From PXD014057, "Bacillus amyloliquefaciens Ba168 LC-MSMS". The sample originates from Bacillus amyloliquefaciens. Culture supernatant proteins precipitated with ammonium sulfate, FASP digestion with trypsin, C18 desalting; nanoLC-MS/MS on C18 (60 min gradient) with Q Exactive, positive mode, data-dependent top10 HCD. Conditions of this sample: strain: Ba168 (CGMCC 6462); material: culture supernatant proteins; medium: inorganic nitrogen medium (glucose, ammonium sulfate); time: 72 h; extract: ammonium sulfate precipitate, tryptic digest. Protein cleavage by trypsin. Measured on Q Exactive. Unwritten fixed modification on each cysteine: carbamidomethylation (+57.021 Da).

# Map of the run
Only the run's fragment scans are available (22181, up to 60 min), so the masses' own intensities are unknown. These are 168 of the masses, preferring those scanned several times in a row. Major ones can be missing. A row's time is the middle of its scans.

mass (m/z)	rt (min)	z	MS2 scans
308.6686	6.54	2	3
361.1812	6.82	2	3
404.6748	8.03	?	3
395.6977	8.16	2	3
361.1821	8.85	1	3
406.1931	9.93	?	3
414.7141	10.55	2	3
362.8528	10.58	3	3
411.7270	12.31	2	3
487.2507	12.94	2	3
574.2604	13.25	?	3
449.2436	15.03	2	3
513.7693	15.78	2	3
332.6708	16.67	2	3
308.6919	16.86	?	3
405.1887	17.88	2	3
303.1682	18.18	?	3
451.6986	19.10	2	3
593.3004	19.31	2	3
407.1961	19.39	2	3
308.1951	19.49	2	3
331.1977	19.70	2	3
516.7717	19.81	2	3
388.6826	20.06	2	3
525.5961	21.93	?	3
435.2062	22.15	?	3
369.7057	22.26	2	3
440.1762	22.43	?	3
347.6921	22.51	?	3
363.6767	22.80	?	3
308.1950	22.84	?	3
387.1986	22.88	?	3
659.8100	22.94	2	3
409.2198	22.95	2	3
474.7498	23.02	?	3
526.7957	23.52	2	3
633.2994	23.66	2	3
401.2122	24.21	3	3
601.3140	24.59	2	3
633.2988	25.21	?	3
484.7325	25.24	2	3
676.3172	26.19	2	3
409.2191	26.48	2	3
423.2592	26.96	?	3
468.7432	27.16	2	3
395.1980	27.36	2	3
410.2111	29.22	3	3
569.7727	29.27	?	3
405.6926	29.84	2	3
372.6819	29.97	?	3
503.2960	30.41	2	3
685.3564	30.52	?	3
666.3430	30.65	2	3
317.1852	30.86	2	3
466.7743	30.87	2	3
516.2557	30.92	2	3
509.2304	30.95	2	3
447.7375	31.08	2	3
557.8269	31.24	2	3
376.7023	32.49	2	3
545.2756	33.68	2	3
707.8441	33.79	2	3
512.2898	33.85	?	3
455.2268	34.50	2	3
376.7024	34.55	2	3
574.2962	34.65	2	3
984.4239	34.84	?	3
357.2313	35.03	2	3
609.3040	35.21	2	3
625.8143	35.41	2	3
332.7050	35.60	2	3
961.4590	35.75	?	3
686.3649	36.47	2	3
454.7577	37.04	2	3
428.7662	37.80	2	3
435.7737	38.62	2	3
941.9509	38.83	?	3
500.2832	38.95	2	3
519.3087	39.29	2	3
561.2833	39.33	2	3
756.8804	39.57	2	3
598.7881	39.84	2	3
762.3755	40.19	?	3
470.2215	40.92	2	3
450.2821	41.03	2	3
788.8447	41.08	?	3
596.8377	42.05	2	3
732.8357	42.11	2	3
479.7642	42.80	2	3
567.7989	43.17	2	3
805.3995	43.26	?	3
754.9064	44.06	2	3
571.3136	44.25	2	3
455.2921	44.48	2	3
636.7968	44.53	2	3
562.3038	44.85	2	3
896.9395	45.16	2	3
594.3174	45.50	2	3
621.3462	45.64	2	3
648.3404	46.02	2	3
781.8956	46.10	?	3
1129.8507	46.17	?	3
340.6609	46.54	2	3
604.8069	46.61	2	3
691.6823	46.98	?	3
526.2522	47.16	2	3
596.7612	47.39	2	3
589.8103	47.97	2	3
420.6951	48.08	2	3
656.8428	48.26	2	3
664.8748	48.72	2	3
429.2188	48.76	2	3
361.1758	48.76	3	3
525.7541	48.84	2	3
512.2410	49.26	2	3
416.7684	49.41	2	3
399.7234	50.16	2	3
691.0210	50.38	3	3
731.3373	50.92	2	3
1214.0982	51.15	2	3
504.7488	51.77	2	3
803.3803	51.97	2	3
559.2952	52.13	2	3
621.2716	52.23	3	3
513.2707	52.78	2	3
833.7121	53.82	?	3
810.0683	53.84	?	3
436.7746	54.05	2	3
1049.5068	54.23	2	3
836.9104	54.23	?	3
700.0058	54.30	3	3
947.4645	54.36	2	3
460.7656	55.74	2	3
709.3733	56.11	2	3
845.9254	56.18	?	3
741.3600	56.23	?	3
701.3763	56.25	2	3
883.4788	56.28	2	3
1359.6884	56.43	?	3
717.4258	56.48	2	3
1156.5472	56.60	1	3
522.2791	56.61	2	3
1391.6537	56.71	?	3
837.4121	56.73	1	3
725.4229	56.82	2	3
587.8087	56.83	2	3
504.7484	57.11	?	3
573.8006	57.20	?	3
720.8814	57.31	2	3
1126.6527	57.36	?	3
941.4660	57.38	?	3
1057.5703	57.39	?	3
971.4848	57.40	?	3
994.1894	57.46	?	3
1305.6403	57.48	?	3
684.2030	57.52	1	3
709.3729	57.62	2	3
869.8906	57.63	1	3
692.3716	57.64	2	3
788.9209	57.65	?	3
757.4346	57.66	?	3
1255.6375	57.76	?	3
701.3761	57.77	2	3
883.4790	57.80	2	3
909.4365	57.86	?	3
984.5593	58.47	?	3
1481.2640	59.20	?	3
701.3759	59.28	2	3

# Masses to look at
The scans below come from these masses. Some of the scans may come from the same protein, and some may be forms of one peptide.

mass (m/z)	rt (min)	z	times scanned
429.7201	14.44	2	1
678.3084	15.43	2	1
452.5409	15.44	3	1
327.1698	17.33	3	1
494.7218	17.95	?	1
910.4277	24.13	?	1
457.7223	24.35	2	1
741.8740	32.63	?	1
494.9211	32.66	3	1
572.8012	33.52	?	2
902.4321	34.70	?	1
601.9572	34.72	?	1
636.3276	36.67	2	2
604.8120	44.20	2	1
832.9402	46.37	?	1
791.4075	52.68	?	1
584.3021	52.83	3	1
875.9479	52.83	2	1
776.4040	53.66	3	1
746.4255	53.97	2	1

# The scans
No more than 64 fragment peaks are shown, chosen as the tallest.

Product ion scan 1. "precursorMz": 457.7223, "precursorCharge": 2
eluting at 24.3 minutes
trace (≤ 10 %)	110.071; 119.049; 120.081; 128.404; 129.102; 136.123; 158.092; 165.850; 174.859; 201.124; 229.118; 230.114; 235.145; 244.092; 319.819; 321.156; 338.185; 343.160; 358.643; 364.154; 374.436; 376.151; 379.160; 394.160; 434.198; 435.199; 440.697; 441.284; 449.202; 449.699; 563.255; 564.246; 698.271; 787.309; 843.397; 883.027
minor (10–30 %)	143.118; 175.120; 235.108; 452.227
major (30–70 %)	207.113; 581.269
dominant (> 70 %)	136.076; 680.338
Top candidate: AYVENYR (99%)
From: Aminotransferase (PV946_11690, A0AAP3YFM4)
Labelled peaks: 136.076 is imm. Y, 158.092 is y1-NH3, 175.120 is y1, 201.124 is int(VE-CO), 207.113 is a2, 229.118 is int(VE), 235.108 is b2, 244.092 is int(EN), 321.156 is y2-NH3, 338.185 is y2, 343.160 is int(VEN), 435.199 is y3-NH3, 452.227 is y3, 563.255 is y4-H2O, 564.246 is y4-NH3, 581.269 is y4, 680.338 is y5, 843.397 is y6

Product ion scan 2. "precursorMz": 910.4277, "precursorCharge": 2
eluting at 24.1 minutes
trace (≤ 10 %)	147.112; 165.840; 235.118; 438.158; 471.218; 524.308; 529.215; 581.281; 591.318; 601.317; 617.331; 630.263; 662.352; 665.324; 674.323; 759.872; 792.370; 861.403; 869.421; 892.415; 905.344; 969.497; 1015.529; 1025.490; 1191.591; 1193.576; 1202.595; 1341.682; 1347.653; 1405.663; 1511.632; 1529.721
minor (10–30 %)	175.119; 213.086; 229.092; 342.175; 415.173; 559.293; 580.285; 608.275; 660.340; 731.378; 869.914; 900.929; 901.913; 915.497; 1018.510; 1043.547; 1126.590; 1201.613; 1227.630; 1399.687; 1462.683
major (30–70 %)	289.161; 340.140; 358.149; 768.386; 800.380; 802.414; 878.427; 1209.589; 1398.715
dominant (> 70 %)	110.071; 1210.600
Top candidate: GYHGNTM[Oxidation]GALAATGQAQR (99%)
From: Aspartate aminotransferase family protein (PV946_11830, A0AAP4DJD5)
Labelled peaks: 110.071 is imm. H, 175.119 is y1, 340.140 is b3-H2O, 358.149 is b3, 415.173 is b4, 529.215 is b5, 559.293 is y5, 630.263 is b6, 660.340 is y6, 731.378 is y7, 768.386 is y16-CH4SO++, 800.380 is y16++, 802.414 is y8, 878.427 is p-CH4SO++, 901.913 is p-NH3++, 905.344 is b9, 915.497 is y9, 969.497 is y10-NH3, 1043.547 is y11, 1126.590 is y12-CH4SO, 1341.682 is y14-CH4SO, 1405.663 is y14, 1462.683 is y15

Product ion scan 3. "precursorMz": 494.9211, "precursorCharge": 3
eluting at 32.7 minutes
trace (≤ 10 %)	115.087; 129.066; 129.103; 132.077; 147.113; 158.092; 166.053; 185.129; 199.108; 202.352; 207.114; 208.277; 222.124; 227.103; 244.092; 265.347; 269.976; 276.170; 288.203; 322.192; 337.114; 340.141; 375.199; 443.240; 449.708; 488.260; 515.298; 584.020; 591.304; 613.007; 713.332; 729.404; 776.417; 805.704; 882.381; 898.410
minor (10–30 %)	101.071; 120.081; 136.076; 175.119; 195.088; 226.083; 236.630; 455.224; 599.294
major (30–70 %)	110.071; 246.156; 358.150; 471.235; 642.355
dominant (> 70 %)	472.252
Top candidate: HGYIQNQGLPEAR (99%)
From: Aminotransferase (PV946_11690, A0AAP3YFM4)
Labelled peaks: 101.071 is imm. Q, 110.071 is imm. H, 136.076 is imm. Y, 158.092 is y1-NH3, 175.119 is y1, 195.088 is b2, 199.108 is int(PE-CO), 227.103 is int(PE), 236.630 is y4++, 246.156 is y2, 340.141 is b3-H2O, 358.150 is b3, 375.199 is y3, 443.240 is a4, 449.708 is b8++, 455.224 is y4-NH3, 471.235 is b4, 472.252 is y4, 599.294 is b5, 642.355 is y6, 713.332 is b6, 898.410 is b8

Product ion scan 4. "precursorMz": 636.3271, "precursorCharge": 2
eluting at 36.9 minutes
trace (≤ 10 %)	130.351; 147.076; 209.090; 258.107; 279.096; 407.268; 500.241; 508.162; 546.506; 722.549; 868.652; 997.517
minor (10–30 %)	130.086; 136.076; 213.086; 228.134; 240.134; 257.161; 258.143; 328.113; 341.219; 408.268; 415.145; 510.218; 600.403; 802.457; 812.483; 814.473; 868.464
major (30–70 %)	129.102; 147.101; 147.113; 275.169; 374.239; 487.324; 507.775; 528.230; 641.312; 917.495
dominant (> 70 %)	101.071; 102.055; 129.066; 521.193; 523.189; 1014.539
Top candidate: GAEPDDSIIVQK (99%)
From: Aspartate aminotransferase family protein (PV946_11830, A0AAP4DJD5)
Labelled peaks: 101.071 is a2, 102.055 is imm. E, 129.066 is b2, 129.102 is y1-H2O, 130.086 is y1-NH3, 147.113 is y1, 213.086 is int(PD), 228.134 is int(VQ), 257.161 is y2-H2O, 258.107 is b3, 258.143 is y2-NH3, 275.169 is y2, 328.113 is int(PDD), 341.219 is int(IVQ), 374.239 is y3, 415.145 is int(PDDS), 487.324 is y4, 507.775 is y9++, 528.230 is int(PDDSI), 600.403 is y5, 641.312 is int(PDDSII), 802.457 is y7, 917.495 is y8, 997.517 is y9-NH3, 1014.539 is y9

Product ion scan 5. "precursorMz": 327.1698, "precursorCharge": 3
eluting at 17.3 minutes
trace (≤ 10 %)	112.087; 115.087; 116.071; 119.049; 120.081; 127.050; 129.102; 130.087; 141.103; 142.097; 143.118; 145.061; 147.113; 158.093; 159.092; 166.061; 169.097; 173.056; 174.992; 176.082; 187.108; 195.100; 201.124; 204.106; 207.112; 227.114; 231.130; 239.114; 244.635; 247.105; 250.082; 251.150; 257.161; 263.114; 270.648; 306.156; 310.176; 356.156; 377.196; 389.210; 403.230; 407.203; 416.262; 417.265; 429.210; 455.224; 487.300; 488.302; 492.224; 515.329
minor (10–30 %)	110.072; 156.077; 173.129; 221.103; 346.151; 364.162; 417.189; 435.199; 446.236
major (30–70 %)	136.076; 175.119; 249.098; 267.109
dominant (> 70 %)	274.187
Top candidate: EHPAVGDVR (99%)
From: Aspartate aminotransferase family protein (PV946_11830, A0AAP4DJD5)
Labelled peaks: 110.072 is imm. H, 112.087 is imm. R-NH3, 141.103 is int(PA-CO), 145.061 is int(GD-CO), 158.093 is y1-NH3, 169.097 is int(PA), 173.056 is int(GD), 175.119 is y1, 239.114 is a2, 249.098 is b2-H2O, 257.161 is y2-NH3, 267.109 is b2, 274.187 is y2, 306.156 is int(HPA), 346.151 is b3-H2O, 364.162 is b3, 407.203 is a4, 417.189 is b4-H2O, 429.210 is y4-NH3, 435.199 is b4, 446.236 is y4

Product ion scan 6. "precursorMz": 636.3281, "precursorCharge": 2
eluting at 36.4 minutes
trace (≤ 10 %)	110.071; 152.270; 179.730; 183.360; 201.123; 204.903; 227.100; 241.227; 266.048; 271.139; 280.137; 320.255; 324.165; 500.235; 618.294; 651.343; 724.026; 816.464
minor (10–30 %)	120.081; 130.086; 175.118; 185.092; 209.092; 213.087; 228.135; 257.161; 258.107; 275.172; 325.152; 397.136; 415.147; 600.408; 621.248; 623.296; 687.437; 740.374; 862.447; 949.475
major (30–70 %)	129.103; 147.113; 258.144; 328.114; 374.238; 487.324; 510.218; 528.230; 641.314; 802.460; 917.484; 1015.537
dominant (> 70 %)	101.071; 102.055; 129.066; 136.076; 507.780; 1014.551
Same precursor as scan 4. Shared peaks include that scan's y2, y3, y4, y5, y7, y8, y9 and y9++.
Top candidate: GAEPDDSIIVQK (99%)
From: Aspartate aminotransferase family protein (PV946_11830, A0AAP4DJD5)
Labelled peaks: 101.071 is a2, 102.055 is imm. E, 129.066 is b2, 129.103 is y1-H2O, 130.086 is y1-NH3, 147.113 is y1, 185.092 is int(PD-CO), 201.123 is int(SI), 209.092 is int(EP-H2O), 213.087 is int(PD), 227.100 is int(EP), 228.135 is int(VQ), 257.161 is y2-H2O, 258.107 is b3, 258.144 is y2-NH3, 275.172 is y2, 328.114 is int(PDD), 374.238 is y3, 415.147 is int(PDDS), 487.324 is y4, 507.780 is y9++, 528.230 is int(PDDSI), 600.408 is y5, 641.314 is int(PDDSII), 687.437 is y6, 802.460 is y7, 917.484 is y8, 1014.551 is y9

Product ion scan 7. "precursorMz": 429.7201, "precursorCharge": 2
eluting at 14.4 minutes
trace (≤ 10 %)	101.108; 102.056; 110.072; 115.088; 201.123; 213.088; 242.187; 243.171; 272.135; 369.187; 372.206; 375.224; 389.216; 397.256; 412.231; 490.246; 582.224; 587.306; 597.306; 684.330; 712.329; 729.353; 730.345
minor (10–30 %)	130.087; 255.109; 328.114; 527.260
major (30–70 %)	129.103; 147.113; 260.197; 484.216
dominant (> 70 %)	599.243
Top candidate: DRPDDLK (99%)
From: 5-methyltetrahydropteroyltriglutamate--homocysteine S-methyltransferase (PV946_07590, A0AAP3YDL8)
Labelled peaks: 101.108 is imm. K, 129.103 is y1-H2O, 130.087 is y1-NH3, 147.113 is y1, 213.088 is int(PD), 242.187 is y2-H2O, 243.171 is y2-NH3, 255.109 is b2-NH3, 260.197 is y2, 272.135 is b2, 328.114 is int(PDD), 369.187 is b3, 372.206 is y6++, 375.224 is y3, 484.216 is b4, 490.246 is y4, 582.224 is b5-NH3, 587.306 is y5, 599.243 is b5, 684.330 is a6, 712.329 is b6

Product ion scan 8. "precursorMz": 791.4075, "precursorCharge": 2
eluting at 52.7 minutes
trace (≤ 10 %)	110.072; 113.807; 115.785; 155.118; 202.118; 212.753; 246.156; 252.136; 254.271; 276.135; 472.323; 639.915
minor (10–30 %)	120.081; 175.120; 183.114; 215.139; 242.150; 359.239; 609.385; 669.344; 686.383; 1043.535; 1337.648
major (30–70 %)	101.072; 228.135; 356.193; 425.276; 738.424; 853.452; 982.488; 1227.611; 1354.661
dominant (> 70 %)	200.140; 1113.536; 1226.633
Top candidate: NLQLMEDEHLIAR (99%)
From: Aspartate aminotransferase family protein (PV946_11830, A0AAP4DJD5)
Labelled peaks: 101.072 is imm. Q, 110.072 is imm. H, 175.120 is y1, 200.140 is a2, 228.135 is b2, 242.150 is int(LQ), 246.156 is y2, 356.193 is b3, 359.239 is y3, 472.323 is y4, 609.385 is y5, 738.424 is y6, 853.452 is y7, 982.488 is y8, 1113.536 is y9, 1226.633 is y10, 1337.648 is y11-NH3, 1354.661 is y11

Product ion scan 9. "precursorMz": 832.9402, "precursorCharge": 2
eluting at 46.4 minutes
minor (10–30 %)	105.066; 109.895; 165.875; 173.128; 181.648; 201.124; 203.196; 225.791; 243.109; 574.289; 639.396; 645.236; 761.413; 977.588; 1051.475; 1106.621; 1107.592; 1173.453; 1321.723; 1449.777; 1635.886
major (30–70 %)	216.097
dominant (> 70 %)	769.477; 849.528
Top candidate: SQQNTEQPLHTLLR (90%)
From: 5-methyltetrahydropteroyltriglutamate--homocysteine S-methyltransferase (PV946_07590, A0AAP3YDL8)
Labelled peaks: 216.097 is b2, 243.109 is int(QN), 639.396 is y5, 849.528 is y7, 977.588 is y8, 1106.621 is y9, 1321.723 is y11, 1449.777 is y12

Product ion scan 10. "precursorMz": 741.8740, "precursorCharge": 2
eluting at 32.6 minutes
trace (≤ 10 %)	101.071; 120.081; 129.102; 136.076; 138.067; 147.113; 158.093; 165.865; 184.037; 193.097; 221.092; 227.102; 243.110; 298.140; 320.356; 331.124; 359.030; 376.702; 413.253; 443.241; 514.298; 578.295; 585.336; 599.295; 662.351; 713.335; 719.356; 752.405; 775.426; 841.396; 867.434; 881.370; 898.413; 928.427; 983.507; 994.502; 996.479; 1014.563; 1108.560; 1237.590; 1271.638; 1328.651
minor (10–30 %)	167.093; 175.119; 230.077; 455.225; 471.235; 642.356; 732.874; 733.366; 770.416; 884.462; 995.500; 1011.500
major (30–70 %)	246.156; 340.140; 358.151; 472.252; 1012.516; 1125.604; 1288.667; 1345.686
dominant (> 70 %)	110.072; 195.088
The same neutral mass as scan 3, at another charge and at about the same time. The peaks in common include that scan's b4, b5, b6, b8, y1, y2, y4 and y6.
Top candidate: HGYIQNQGLPEAR (99%)
From: Aminotransferase (PV946_11690, A0AAP3YFM4)
Labelled peaks: 101.071 is imm. Q, 110.072 is imm. H, 136.076 is imm. Y, 158.093 is y1-NH3, 167.093 is a2, 175.119 is y1, 193.097 is int(GY-CO), 195.088 is b2, 221.092 is int(GY), 227.102 is int(PE), 243.110 is int(QN), 246.156 is y2, 298.140 is int(PEA), 340.140 is b3-H2O, 358.151 is b3, 376.702 is y7-H2O++, 443.241 is a4, 455.225 is y4-NH3, 471.235 is b4, 472.252 is y4, 585.336 is y5, 599.295 is b5, 642.356 is y6, 713.335 is b6, 732.874 is p-H2O++, 733.366 is p-NH3++, 752.405 is y7-H2O, 770.416 is y7, 841.396 is b7, 867.434 is y8-NH3, 884.462 is y8, 898.413 is b8, 983.507 is a9, 994.502 is y9-H2O, 1011.500 is b9, 1012.516 is y9, 1108.560 is b10, 1125.604 is y10, 1237.590 is b11, 1271.638 is y11-NH3, 1288.667 is y11, 1328.651 is y12-NH3, 1345.686 is y12

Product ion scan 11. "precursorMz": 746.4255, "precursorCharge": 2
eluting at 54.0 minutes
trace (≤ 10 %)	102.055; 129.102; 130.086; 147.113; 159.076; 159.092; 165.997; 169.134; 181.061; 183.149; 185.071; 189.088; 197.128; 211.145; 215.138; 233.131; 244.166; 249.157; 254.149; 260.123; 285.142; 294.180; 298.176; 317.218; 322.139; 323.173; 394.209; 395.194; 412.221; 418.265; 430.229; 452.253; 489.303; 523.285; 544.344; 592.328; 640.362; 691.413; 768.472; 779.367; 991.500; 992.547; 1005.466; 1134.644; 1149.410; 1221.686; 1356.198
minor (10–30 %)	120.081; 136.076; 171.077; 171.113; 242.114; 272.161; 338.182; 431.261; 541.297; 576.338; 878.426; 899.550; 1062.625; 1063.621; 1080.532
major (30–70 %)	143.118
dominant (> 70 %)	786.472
Top candidate: GITSAYLPLSATAVK (99%)
From: Aspartate aminotransferase family protein (PV946_11830, A0AAP4DJD5)
Labelled peaks: 129.102 is y1-H2O, 130.086 is y1-NH3, 136.076 is imm. Y, 143.118 is a2, 147.113 is y1, 159.076 is int(SA), 171.077 is int(TS-H2O), 171.113 is b2, 183.149 is int(LP-CO), 189.088 is int(TS), 197.128 is int(IT-H2O), 211.145 is int(LP), 215.138 is int(IT), 242.114 is int(TSA-H2O), 244.166 is a3, 254.149 is b3-H2O, 260.123 is int(TSA), 272.161 is b3, 298.176 is int(PLS), 317.218 is y3, 322.139 is int(SAY), 412.221 is b5-H2O, 418.265 is y4, 430.229 is b5, 489.303 is y5, 541.297 is int(PLSATA), 576.338 is y6, 786.472 is y8, 899.550 is y9, 1062.625 is y10, 1063.621 is y10 isotope

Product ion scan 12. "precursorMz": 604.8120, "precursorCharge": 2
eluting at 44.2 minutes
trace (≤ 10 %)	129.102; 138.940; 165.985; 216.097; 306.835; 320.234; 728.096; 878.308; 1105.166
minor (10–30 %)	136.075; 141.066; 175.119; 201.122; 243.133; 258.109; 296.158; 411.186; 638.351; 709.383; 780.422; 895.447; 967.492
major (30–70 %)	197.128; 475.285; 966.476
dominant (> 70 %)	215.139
Top candidate: ELADAAYSQLK (99%)
From: Aspartate aminotransferase family protein (PV946_11830, A0AAP4DJD5)
Labelled peaks: 129.102 is y1-H2O, 136.075 is imm. Y, 215.139 is a2, 216.097 is int(SQ), 243.133 is b2, 258.109 is int(ADA), 296.158 is b3-H2O, 411.186 is b4-H2O, 475.285 is y4, 638.351 is y5, 709.383 is y6, 780.422 is y7, 895.447 is y8, 966.476 is y9

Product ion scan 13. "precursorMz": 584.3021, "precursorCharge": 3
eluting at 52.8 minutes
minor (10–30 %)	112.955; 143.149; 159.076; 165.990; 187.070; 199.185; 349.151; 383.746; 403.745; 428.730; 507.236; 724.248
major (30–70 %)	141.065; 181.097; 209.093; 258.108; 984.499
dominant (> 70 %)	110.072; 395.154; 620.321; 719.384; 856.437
Top candidate: EPADAALVQHVITACR (90%)
From: Aspartate aminotransferase family protein (PV946_11830, A0AAP4DJD5)
Labelled peaks: 110.072 is imm. H, 159.076 is int(AD-CO), 187.070 is int(AD), 209.093 is b2-H2O, 258.108 is int(ADA), 395.154 is b4-H2O, 428.730 is y7++, 507.236 is y4, 620.321 is y5, 719.384 is y6, 856.437 is y7, 984.499 is y8

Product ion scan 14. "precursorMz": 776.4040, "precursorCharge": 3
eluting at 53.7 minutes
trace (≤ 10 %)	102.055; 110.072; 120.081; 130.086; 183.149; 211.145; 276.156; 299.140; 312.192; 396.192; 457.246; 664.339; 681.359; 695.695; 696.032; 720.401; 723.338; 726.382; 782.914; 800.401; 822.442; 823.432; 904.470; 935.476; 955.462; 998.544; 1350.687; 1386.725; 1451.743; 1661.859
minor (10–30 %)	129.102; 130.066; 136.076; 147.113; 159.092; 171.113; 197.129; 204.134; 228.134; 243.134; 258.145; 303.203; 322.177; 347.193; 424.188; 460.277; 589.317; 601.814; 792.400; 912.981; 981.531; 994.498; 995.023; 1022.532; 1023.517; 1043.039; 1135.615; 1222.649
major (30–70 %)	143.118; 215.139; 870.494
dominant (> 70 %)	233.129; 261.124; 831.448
Top candidate: ELPYYPLTQSHQPAIELAEK (99%)
From: Aspartate aminotransferase family protein (PV946_11830, A0AAP4DJD5)
Labelled peaks: 102.055 is a1, 110.072 is imm. H, 129.102 is y1-H2O, 130.066 is y2-NH3++, 130.086 is y1-NH3, 136.076 is imm. Y, 147.113 is y1, 183.149 is int(LP-CO), 211.145 is int(LP), 215.139 is a2, 233.129 is int(PY-CO), 243.134 is b2, 258.145 is y2-H2O, 261.124 is int(PY), 276.156 is y2, 312.192 is a3, 322.177 is b3-H2O, 347.193 is y3, 424.188 is int(PYY), 460.277 is y4, 589.317 is y5, 664.339 is int(PLTQSH), 695.695 is y18+++, 696.032 is y18+++ isotope, 726.382 is y13++, 782.914 is y14++, 822.442 is y15-H2O++, 831.448 is y15++, 870.494 is y8, 904.470 is y16-NH3++, 912.981 is y16++, 981.531 is y9-NH3, 994.498 is y17++, 998.544 is y9, 1043.039 is y18++, 1135.615 is y10, 1222.649 is y11, 1350.687 is y12, 1451.743 is y13, 1661.859 is y15

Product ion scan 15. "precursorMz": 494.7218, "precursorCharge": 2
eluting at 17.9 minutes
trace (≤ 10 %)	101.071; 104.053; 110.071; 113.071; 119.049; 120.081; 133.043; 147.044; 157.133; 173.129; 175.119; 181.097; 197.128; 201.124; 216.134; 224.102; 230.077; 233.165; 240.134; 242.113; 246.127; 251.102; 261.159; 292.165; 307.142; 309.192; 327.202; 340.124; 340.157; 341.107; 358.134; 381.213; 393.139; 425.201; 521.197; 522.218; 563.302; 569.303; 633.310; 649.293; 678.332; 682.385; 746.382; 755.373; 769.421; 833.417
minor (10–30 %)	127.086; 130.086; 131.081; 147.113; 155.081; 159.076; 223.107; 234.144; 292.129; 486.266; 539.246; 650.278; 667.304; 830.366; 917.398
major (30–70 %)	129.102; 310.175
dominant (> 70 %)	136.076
Top candidate: ASYQNDYK (99%)
From: 5-methyltetrahydropteroyltriglutamate--homocysteine S-methyltransferase (PV946_07590, A0AAP3YDL8)
Labelled peaks: 101.071 is imm. Q, 129.102 is y1-H2O, 130.086 is y1-NH3, 131.081 is a2, 136.076 is imm. Y, 147.113 is y1, 159.076 is b2, 223.107 is int(SY-CO), 230.077 is int(ND), 251.102 is int(SY), 292.129 is int(YQ), 292.165 is y2-H2O, 310.175 is y2, 358.134 is int(QND), 393.139 is int(NDY), 425.201 is y3, 521.197 is int(YQND), 522.218 is y4-NH3, 539.246 is y4, 649.293 is y5-H2O, 650.278 is y5-NH3, 667.304 is y5, 830.366 is y6, 917.398 is y7
Probably co-isolated: GPSIM[Oxidation]PGGQK/2 at m/z 494.25, with 155.081 is b2, 242.113 is b3, 486.266 is y5, 746.382 is y7, 833.417 is y8

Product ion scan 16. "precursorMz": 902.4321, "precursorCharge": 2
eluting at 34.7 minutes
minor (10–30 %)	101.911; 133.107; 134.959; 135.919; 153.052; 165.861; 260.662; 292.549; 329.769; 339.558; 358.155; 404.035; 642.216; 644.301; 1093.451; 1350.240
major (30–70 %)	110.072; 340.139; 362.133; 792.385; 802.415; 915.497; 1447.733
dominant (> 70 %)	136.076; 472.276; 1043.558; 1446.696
Against scan 2, the neutral mass is about 15.99 Da lighter. The peaks in common include scan 2's b3, y8, y9 and y11. Shifted by that mass, divided by the ion's charge: scan 2's y15 to 1446.696, y16++ to 792.385.
Top candidate: GYHGNTMGALAATGQAQR (90%)
From: Aspartate aminotransferase family protein (PV946_11830, A0AAP4DJD5)
Labelled peaks: 110.072 is imm. H, 136.076 is imm. Y, 340.139 is b3-H2O, 358.155 is b3, 792.385 is y16++, 802.415 is y8, 915.497 is y9, 1043.558 is y11, 1446.696 is y15

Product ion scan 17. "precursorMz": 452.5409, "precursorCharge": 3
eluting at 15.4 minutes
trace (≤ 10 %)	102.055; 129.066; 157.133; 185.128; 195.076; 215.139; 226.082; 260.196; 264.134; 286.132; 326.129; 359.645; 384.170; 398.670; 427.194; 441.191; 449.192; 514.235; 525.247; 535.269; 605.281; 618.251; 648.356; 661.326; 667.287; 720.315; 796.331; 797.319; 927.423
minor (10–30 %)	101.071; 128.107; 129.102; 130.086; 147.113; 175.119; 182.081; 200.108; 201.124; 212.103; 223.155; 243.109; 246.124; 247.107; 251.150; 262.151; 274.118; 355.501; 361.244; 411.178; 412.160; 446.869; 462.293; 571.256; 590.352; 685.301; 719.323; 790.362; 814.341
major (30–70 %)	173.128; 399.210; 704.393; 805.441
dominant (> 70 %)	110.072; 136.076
Top candidate: QYHIENGDHSR (99%)
From: Aspartate aminotransferase family protein (PV946_11830, A0AAP4DJD5)
Labelled peaks: 101.071 is a1, 102.055 is imm. E, 110.072 is imm. H, 136.076 is imm. Y, 175.119 is y1, 200.108 is y3++, 223.155 is int(HI-CO), 251.150 is int(HI), 262.151 is y2, 264.134 is a2, 274.118 is b2-H2O, 286.132 is y5++, 355.501 is y9+++, 384.170 is b6-H2O++, 398.670 is y7-H2O++, 399.210 is y3, 411.178 is b3-H2O, 412.160 is b3-NH3, 446.869 is p-NH3+++, 514.235 is y4, 525.247 is b4-NH3, 571.256 is y5, 605.281 is y10-H2O++, 667.287 is y6-H2O, 685.301 is y6, 796.331 is y7-H2O, 797.319 is y7-NH3, 814.341 is y7, 927.423 is y8

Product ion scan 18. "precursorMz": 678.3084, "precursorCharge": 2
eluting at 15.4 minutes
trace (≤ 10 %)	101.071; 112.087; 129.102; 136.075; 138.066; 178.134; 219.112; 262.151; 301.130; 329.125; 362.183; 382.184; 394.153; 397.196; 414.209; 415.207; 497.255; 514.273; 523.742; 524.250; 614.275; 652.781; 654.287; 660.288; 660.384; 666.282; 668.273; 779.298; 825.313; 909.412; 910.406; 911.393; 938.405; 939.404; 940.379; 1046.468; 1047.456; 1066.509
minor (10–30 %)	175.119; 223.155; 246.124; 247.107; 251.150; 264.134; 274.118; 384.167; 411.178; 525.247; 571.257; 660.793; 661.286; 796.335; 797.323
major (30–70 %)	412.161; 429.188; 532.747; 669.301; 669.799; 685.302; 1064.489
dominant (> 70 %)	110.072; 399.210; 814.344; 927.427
The same neutral mass as scan 17, in a different charge state and at about the same time. The peaks in common include that scan's y1, y2, y3, y5, y6, y7 and y8.
Top candidate: QYHIENGDHSR (99%)
From: Aspartate aminotransferase family protein (PV946_11830, A0AAP4DJD5)
Labelled peaks: 101.071 is a1, 110.072 is imm. H, 112.087 is imm. R-NH3, 136.075 is imm. Y, 175.119 is y1, 223.155 is int(HI-CO), 251.150 is int(HI), 262.151 is y2, 264.134 is a2, 274.118 is b2-H2O, 301.130 is int(YH), 382.184 is y3-NH3, 399.210 is y3, 411.178 is b3-H2O, 412.161 is b3-NH3, 429.188 is b3, 523.742 is y9-H2O++, 525.247 is b4-NH3, 532.747 is y9++, 571.257 is y5, 614.275 is y10++, 654.287 is b5-NH3, 668.273 is y6-NH3, 669.301 is p-H2O++, 669.799 is p-NH3++, 685.302 is y6, 796.335 is y7-H2O, 797.323 is y7-NH3, 814.344 is y7, 909.412 is y8-H2O, 910.406 is y8-NH3, 927.427 is y8, 939.404 is b8-H2O, 940.379 is b8-NH3, 1046.468 is y9-H2O, 1047.456 is y9-NH3, 1064.489 is y9

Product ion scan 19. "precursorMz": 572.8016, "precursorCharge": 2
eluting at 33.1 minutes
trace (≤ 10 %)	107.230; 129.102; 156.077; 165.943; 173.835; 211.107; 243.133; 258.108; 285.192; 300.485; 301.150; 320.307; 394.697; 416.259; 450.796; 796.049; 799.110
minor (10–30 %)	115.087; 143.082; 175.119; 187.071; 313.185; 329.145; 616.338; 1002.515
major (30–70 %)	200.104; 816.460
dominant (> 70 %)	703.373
Top candidate: AAGEISAEQLR (99%)
From: 5-methyltetrahydropteroyltriglutamate--homocysteine S-methyltransferase (PV946_07590, A0AAP3YDL8)
Labelled peaks: 115.087 is a2, 143.082 is b2, 175.119 is y1, 187.071 is int(GE), 200.104 is b3, 243.133 is int(EI), 258.108 is int(EQ), 301.150 is a4, 329.145 is b4, 416.259 is y3, 616.338 is y5, 703.373 is y6, 816.460 is y7, 1002.515 is y9

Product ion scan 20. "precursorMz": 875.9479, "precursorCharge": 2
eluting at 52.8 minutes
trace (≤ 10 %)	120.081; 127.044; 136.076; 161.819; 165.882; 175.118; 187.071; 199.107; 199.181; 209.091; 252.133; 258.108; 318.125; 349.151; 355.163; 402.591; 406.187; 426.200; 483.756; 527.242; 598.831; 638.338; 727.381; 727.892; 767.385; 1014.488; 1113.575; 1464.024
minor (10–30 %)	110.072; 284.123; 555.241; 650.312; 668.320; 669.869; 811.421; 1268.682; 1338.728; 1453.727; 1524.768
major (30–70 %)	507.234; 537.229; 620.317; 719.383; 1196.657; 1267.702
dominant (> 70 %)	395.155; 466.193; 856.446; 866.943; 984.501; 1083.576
The same neutral mass as scan 13, at another charge and at about the same time. Recurring here: scan 13's y4, y5, y6, y7 and y8.
Top candidate: EPADAALVQHVITACR (99%)
From: Aspartate aminotransferase family protein (PV946_11830, A0AAP4DJD5)
Labelled peaks: 110.072 is imm. H, 175.118 is y1, 187.071 is int(AD), 199.107 is a2, 209.091 is b2-H2O, 258.108 is int(ADA), 284.123 is int(PAD), 318.125 is y2-NH3, 355.163 is int(PADA), 395.155 is b4-H2O, 406.187 is y3, 426.200 is int(PADAA), 466.193 is b5-H2O, 483.756 is y8-H2O++, 507.234 is y4, 527.242 is a6, 537.229 is b6-H2O, 555.241 is b6, 598.831 is y10++, 620.317 is y5, 650.312 is b7-H2O, 668.320 is b7, 669.869 is y12++, 719.383 is y6, 727.381 is y13++, 767.385 is b8, 811.421 is y15++, 856.446 is y7, 866.943 is p-H2O++, 984.501 is y8, 1014.488 is b10-H2O, 1083.576 is y9, 1113.575 is b11-H2O, 1196.657 is y10, 1267.702 is y11, 1338.728 is y12

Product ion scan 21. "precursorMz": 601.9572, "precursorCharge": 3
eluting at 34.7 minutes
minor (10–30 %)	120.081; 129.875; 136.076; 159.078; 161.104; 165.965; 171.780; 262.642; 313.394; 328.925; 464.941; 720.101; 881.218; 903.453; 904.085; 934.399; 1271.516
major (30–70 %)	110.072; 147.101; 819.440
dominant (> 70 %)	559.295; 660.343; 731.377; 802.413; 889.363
Relative to scan 2, this peptide measures about 15.99 Da lighter. Shared peaks include scan 2's y5, y6, y7 and y8. Moved by the same mass: that scan's b9 to 889.363.
Top candidate: GYHGNTMGALAATGQAQR (90%)
From: Aspartate aminotransferase family protein (PV946_11830, A0AAP4DJD5)
Labelled peaks: 110.072 is imm. H, 136.076 is imm. Y, 159.078 is int(TG), 559.295 is y5, 660.343 is y6, 731.377 is y7, 802.413 is y8, 889.363 is b9

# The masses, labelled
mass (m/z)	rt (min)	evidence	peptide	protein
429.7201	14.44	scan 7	DRPDDLK	5-methyltetrahydropteroyltriglutamate--homocysteine S-methyltransferase (A0AAP3YDL8)
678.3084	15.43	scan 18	QYHIENGDHSR	Aspartate aminotransferase family protein (A0AAP4DJD5)
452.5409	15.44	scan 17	QYHIENGDHSR	Aspartate aminotransferase family protein (A0AAP4DJD5)
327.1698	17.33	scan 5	EHPAVGDVR	Aspartate aminotransferase family protein (A0AAP4DJD5)
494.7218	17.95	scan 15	ASYQNDYK	5-methyltetrahydropteroyltriglutamate--homocysteine S-methyltransferase (A0AAP3YDL8)
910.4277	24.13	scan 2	GYHGNTM[Oxidation]GALAATGQAQR	Aspartate aminotransferase family protein (A0AAP4DJD5)
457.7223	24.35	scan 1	AYVENYR	Aminotransferase (A0AAP3YFM4)
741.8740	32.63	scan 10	HGYIQNQGLPEAR	Aminotransferase (A0AAP3YFM4)
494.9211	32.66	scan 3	HGYIQNQGLPEAR	Aminotransferase (A0AAP3YFM4)
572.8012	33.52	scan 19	AAGEISAEQLR	5-methyltetrahydropteroyltriglutamate--homocysteine S-methyltransferase (A0AAP3YDL8)
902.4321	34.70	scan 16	GYHGNTMGALAATGQAQR	Aspartate aminotransferase family protein (A0AAP4DJD5)
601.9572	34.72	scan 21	GYHGNTMGALAATGQAQR	Aspartate aminotransferase family protein (A0AAP4DJD5)
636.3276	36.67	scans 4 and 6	GAEPDDSIIVQK	Aspartate aminotransferase family protein (A0AAP4DJD5)
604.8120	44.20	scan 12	ELADAAYSQLK	Aspartate aminotransferase family protein (A0AAP4DJD5)
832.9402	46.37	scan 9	SQQNTEQPLHTLLR	5-methyltetrahydropteroyltriglutamate--homocysteine S-methyltransferase (A0AAP3YDL8)
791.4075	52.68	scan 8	NLQLMEDEHLIAR	Aspartate aminotransferase family protein (A0AAP4DJD5)
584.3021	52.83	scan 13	EPADAALVQHVITACR	Aspartate aminotransferase family protein (A0AAP4DJD5)
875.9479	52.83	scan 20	EPADAALVQHVITACR	Aspartate aminotransferase family protein (A0AAP4DJD5)
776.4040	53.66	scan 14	ELPYYPLTQSHQPAIELAEK	Aspartate aminotransferase family protein (A0AAP4DJD5)
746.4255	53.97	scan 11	GITSAYLPLSATAVK	Aspartate aminotransferase family protein (A0AAP4DJD5)

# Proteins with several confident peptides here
- Scans 1, 3 and 10: 2 peptides of Aminotransferase (PV946_11690, A0AAP3YFM4). These scans cover residues 68-80 and 136-142 of its 394 residues.
- Scans 2, 4, 5, 6, 8, 11, 12, 13, 14, 16, 17, 18, 20 and 21: 9 peptides of Aspartate aminotransferase family protein (PV946_11830, A0AAP4DJD5). These scans cover residues 27-38, 70-100, 130-140, 149-166, 282-296, 331-343, 360-368 and 386-401 of its 450 residues.
- Scans 7, 9, 15 and 19: 4 peptides of 5-methyltetrahydropteroyltriglutamate--homocysteine S-methyltransferase (PV946_07590, A0AAP3YDL8). These scans cover residues 2-15, 42-52, 164-171 and 239-245 of its 378 residues.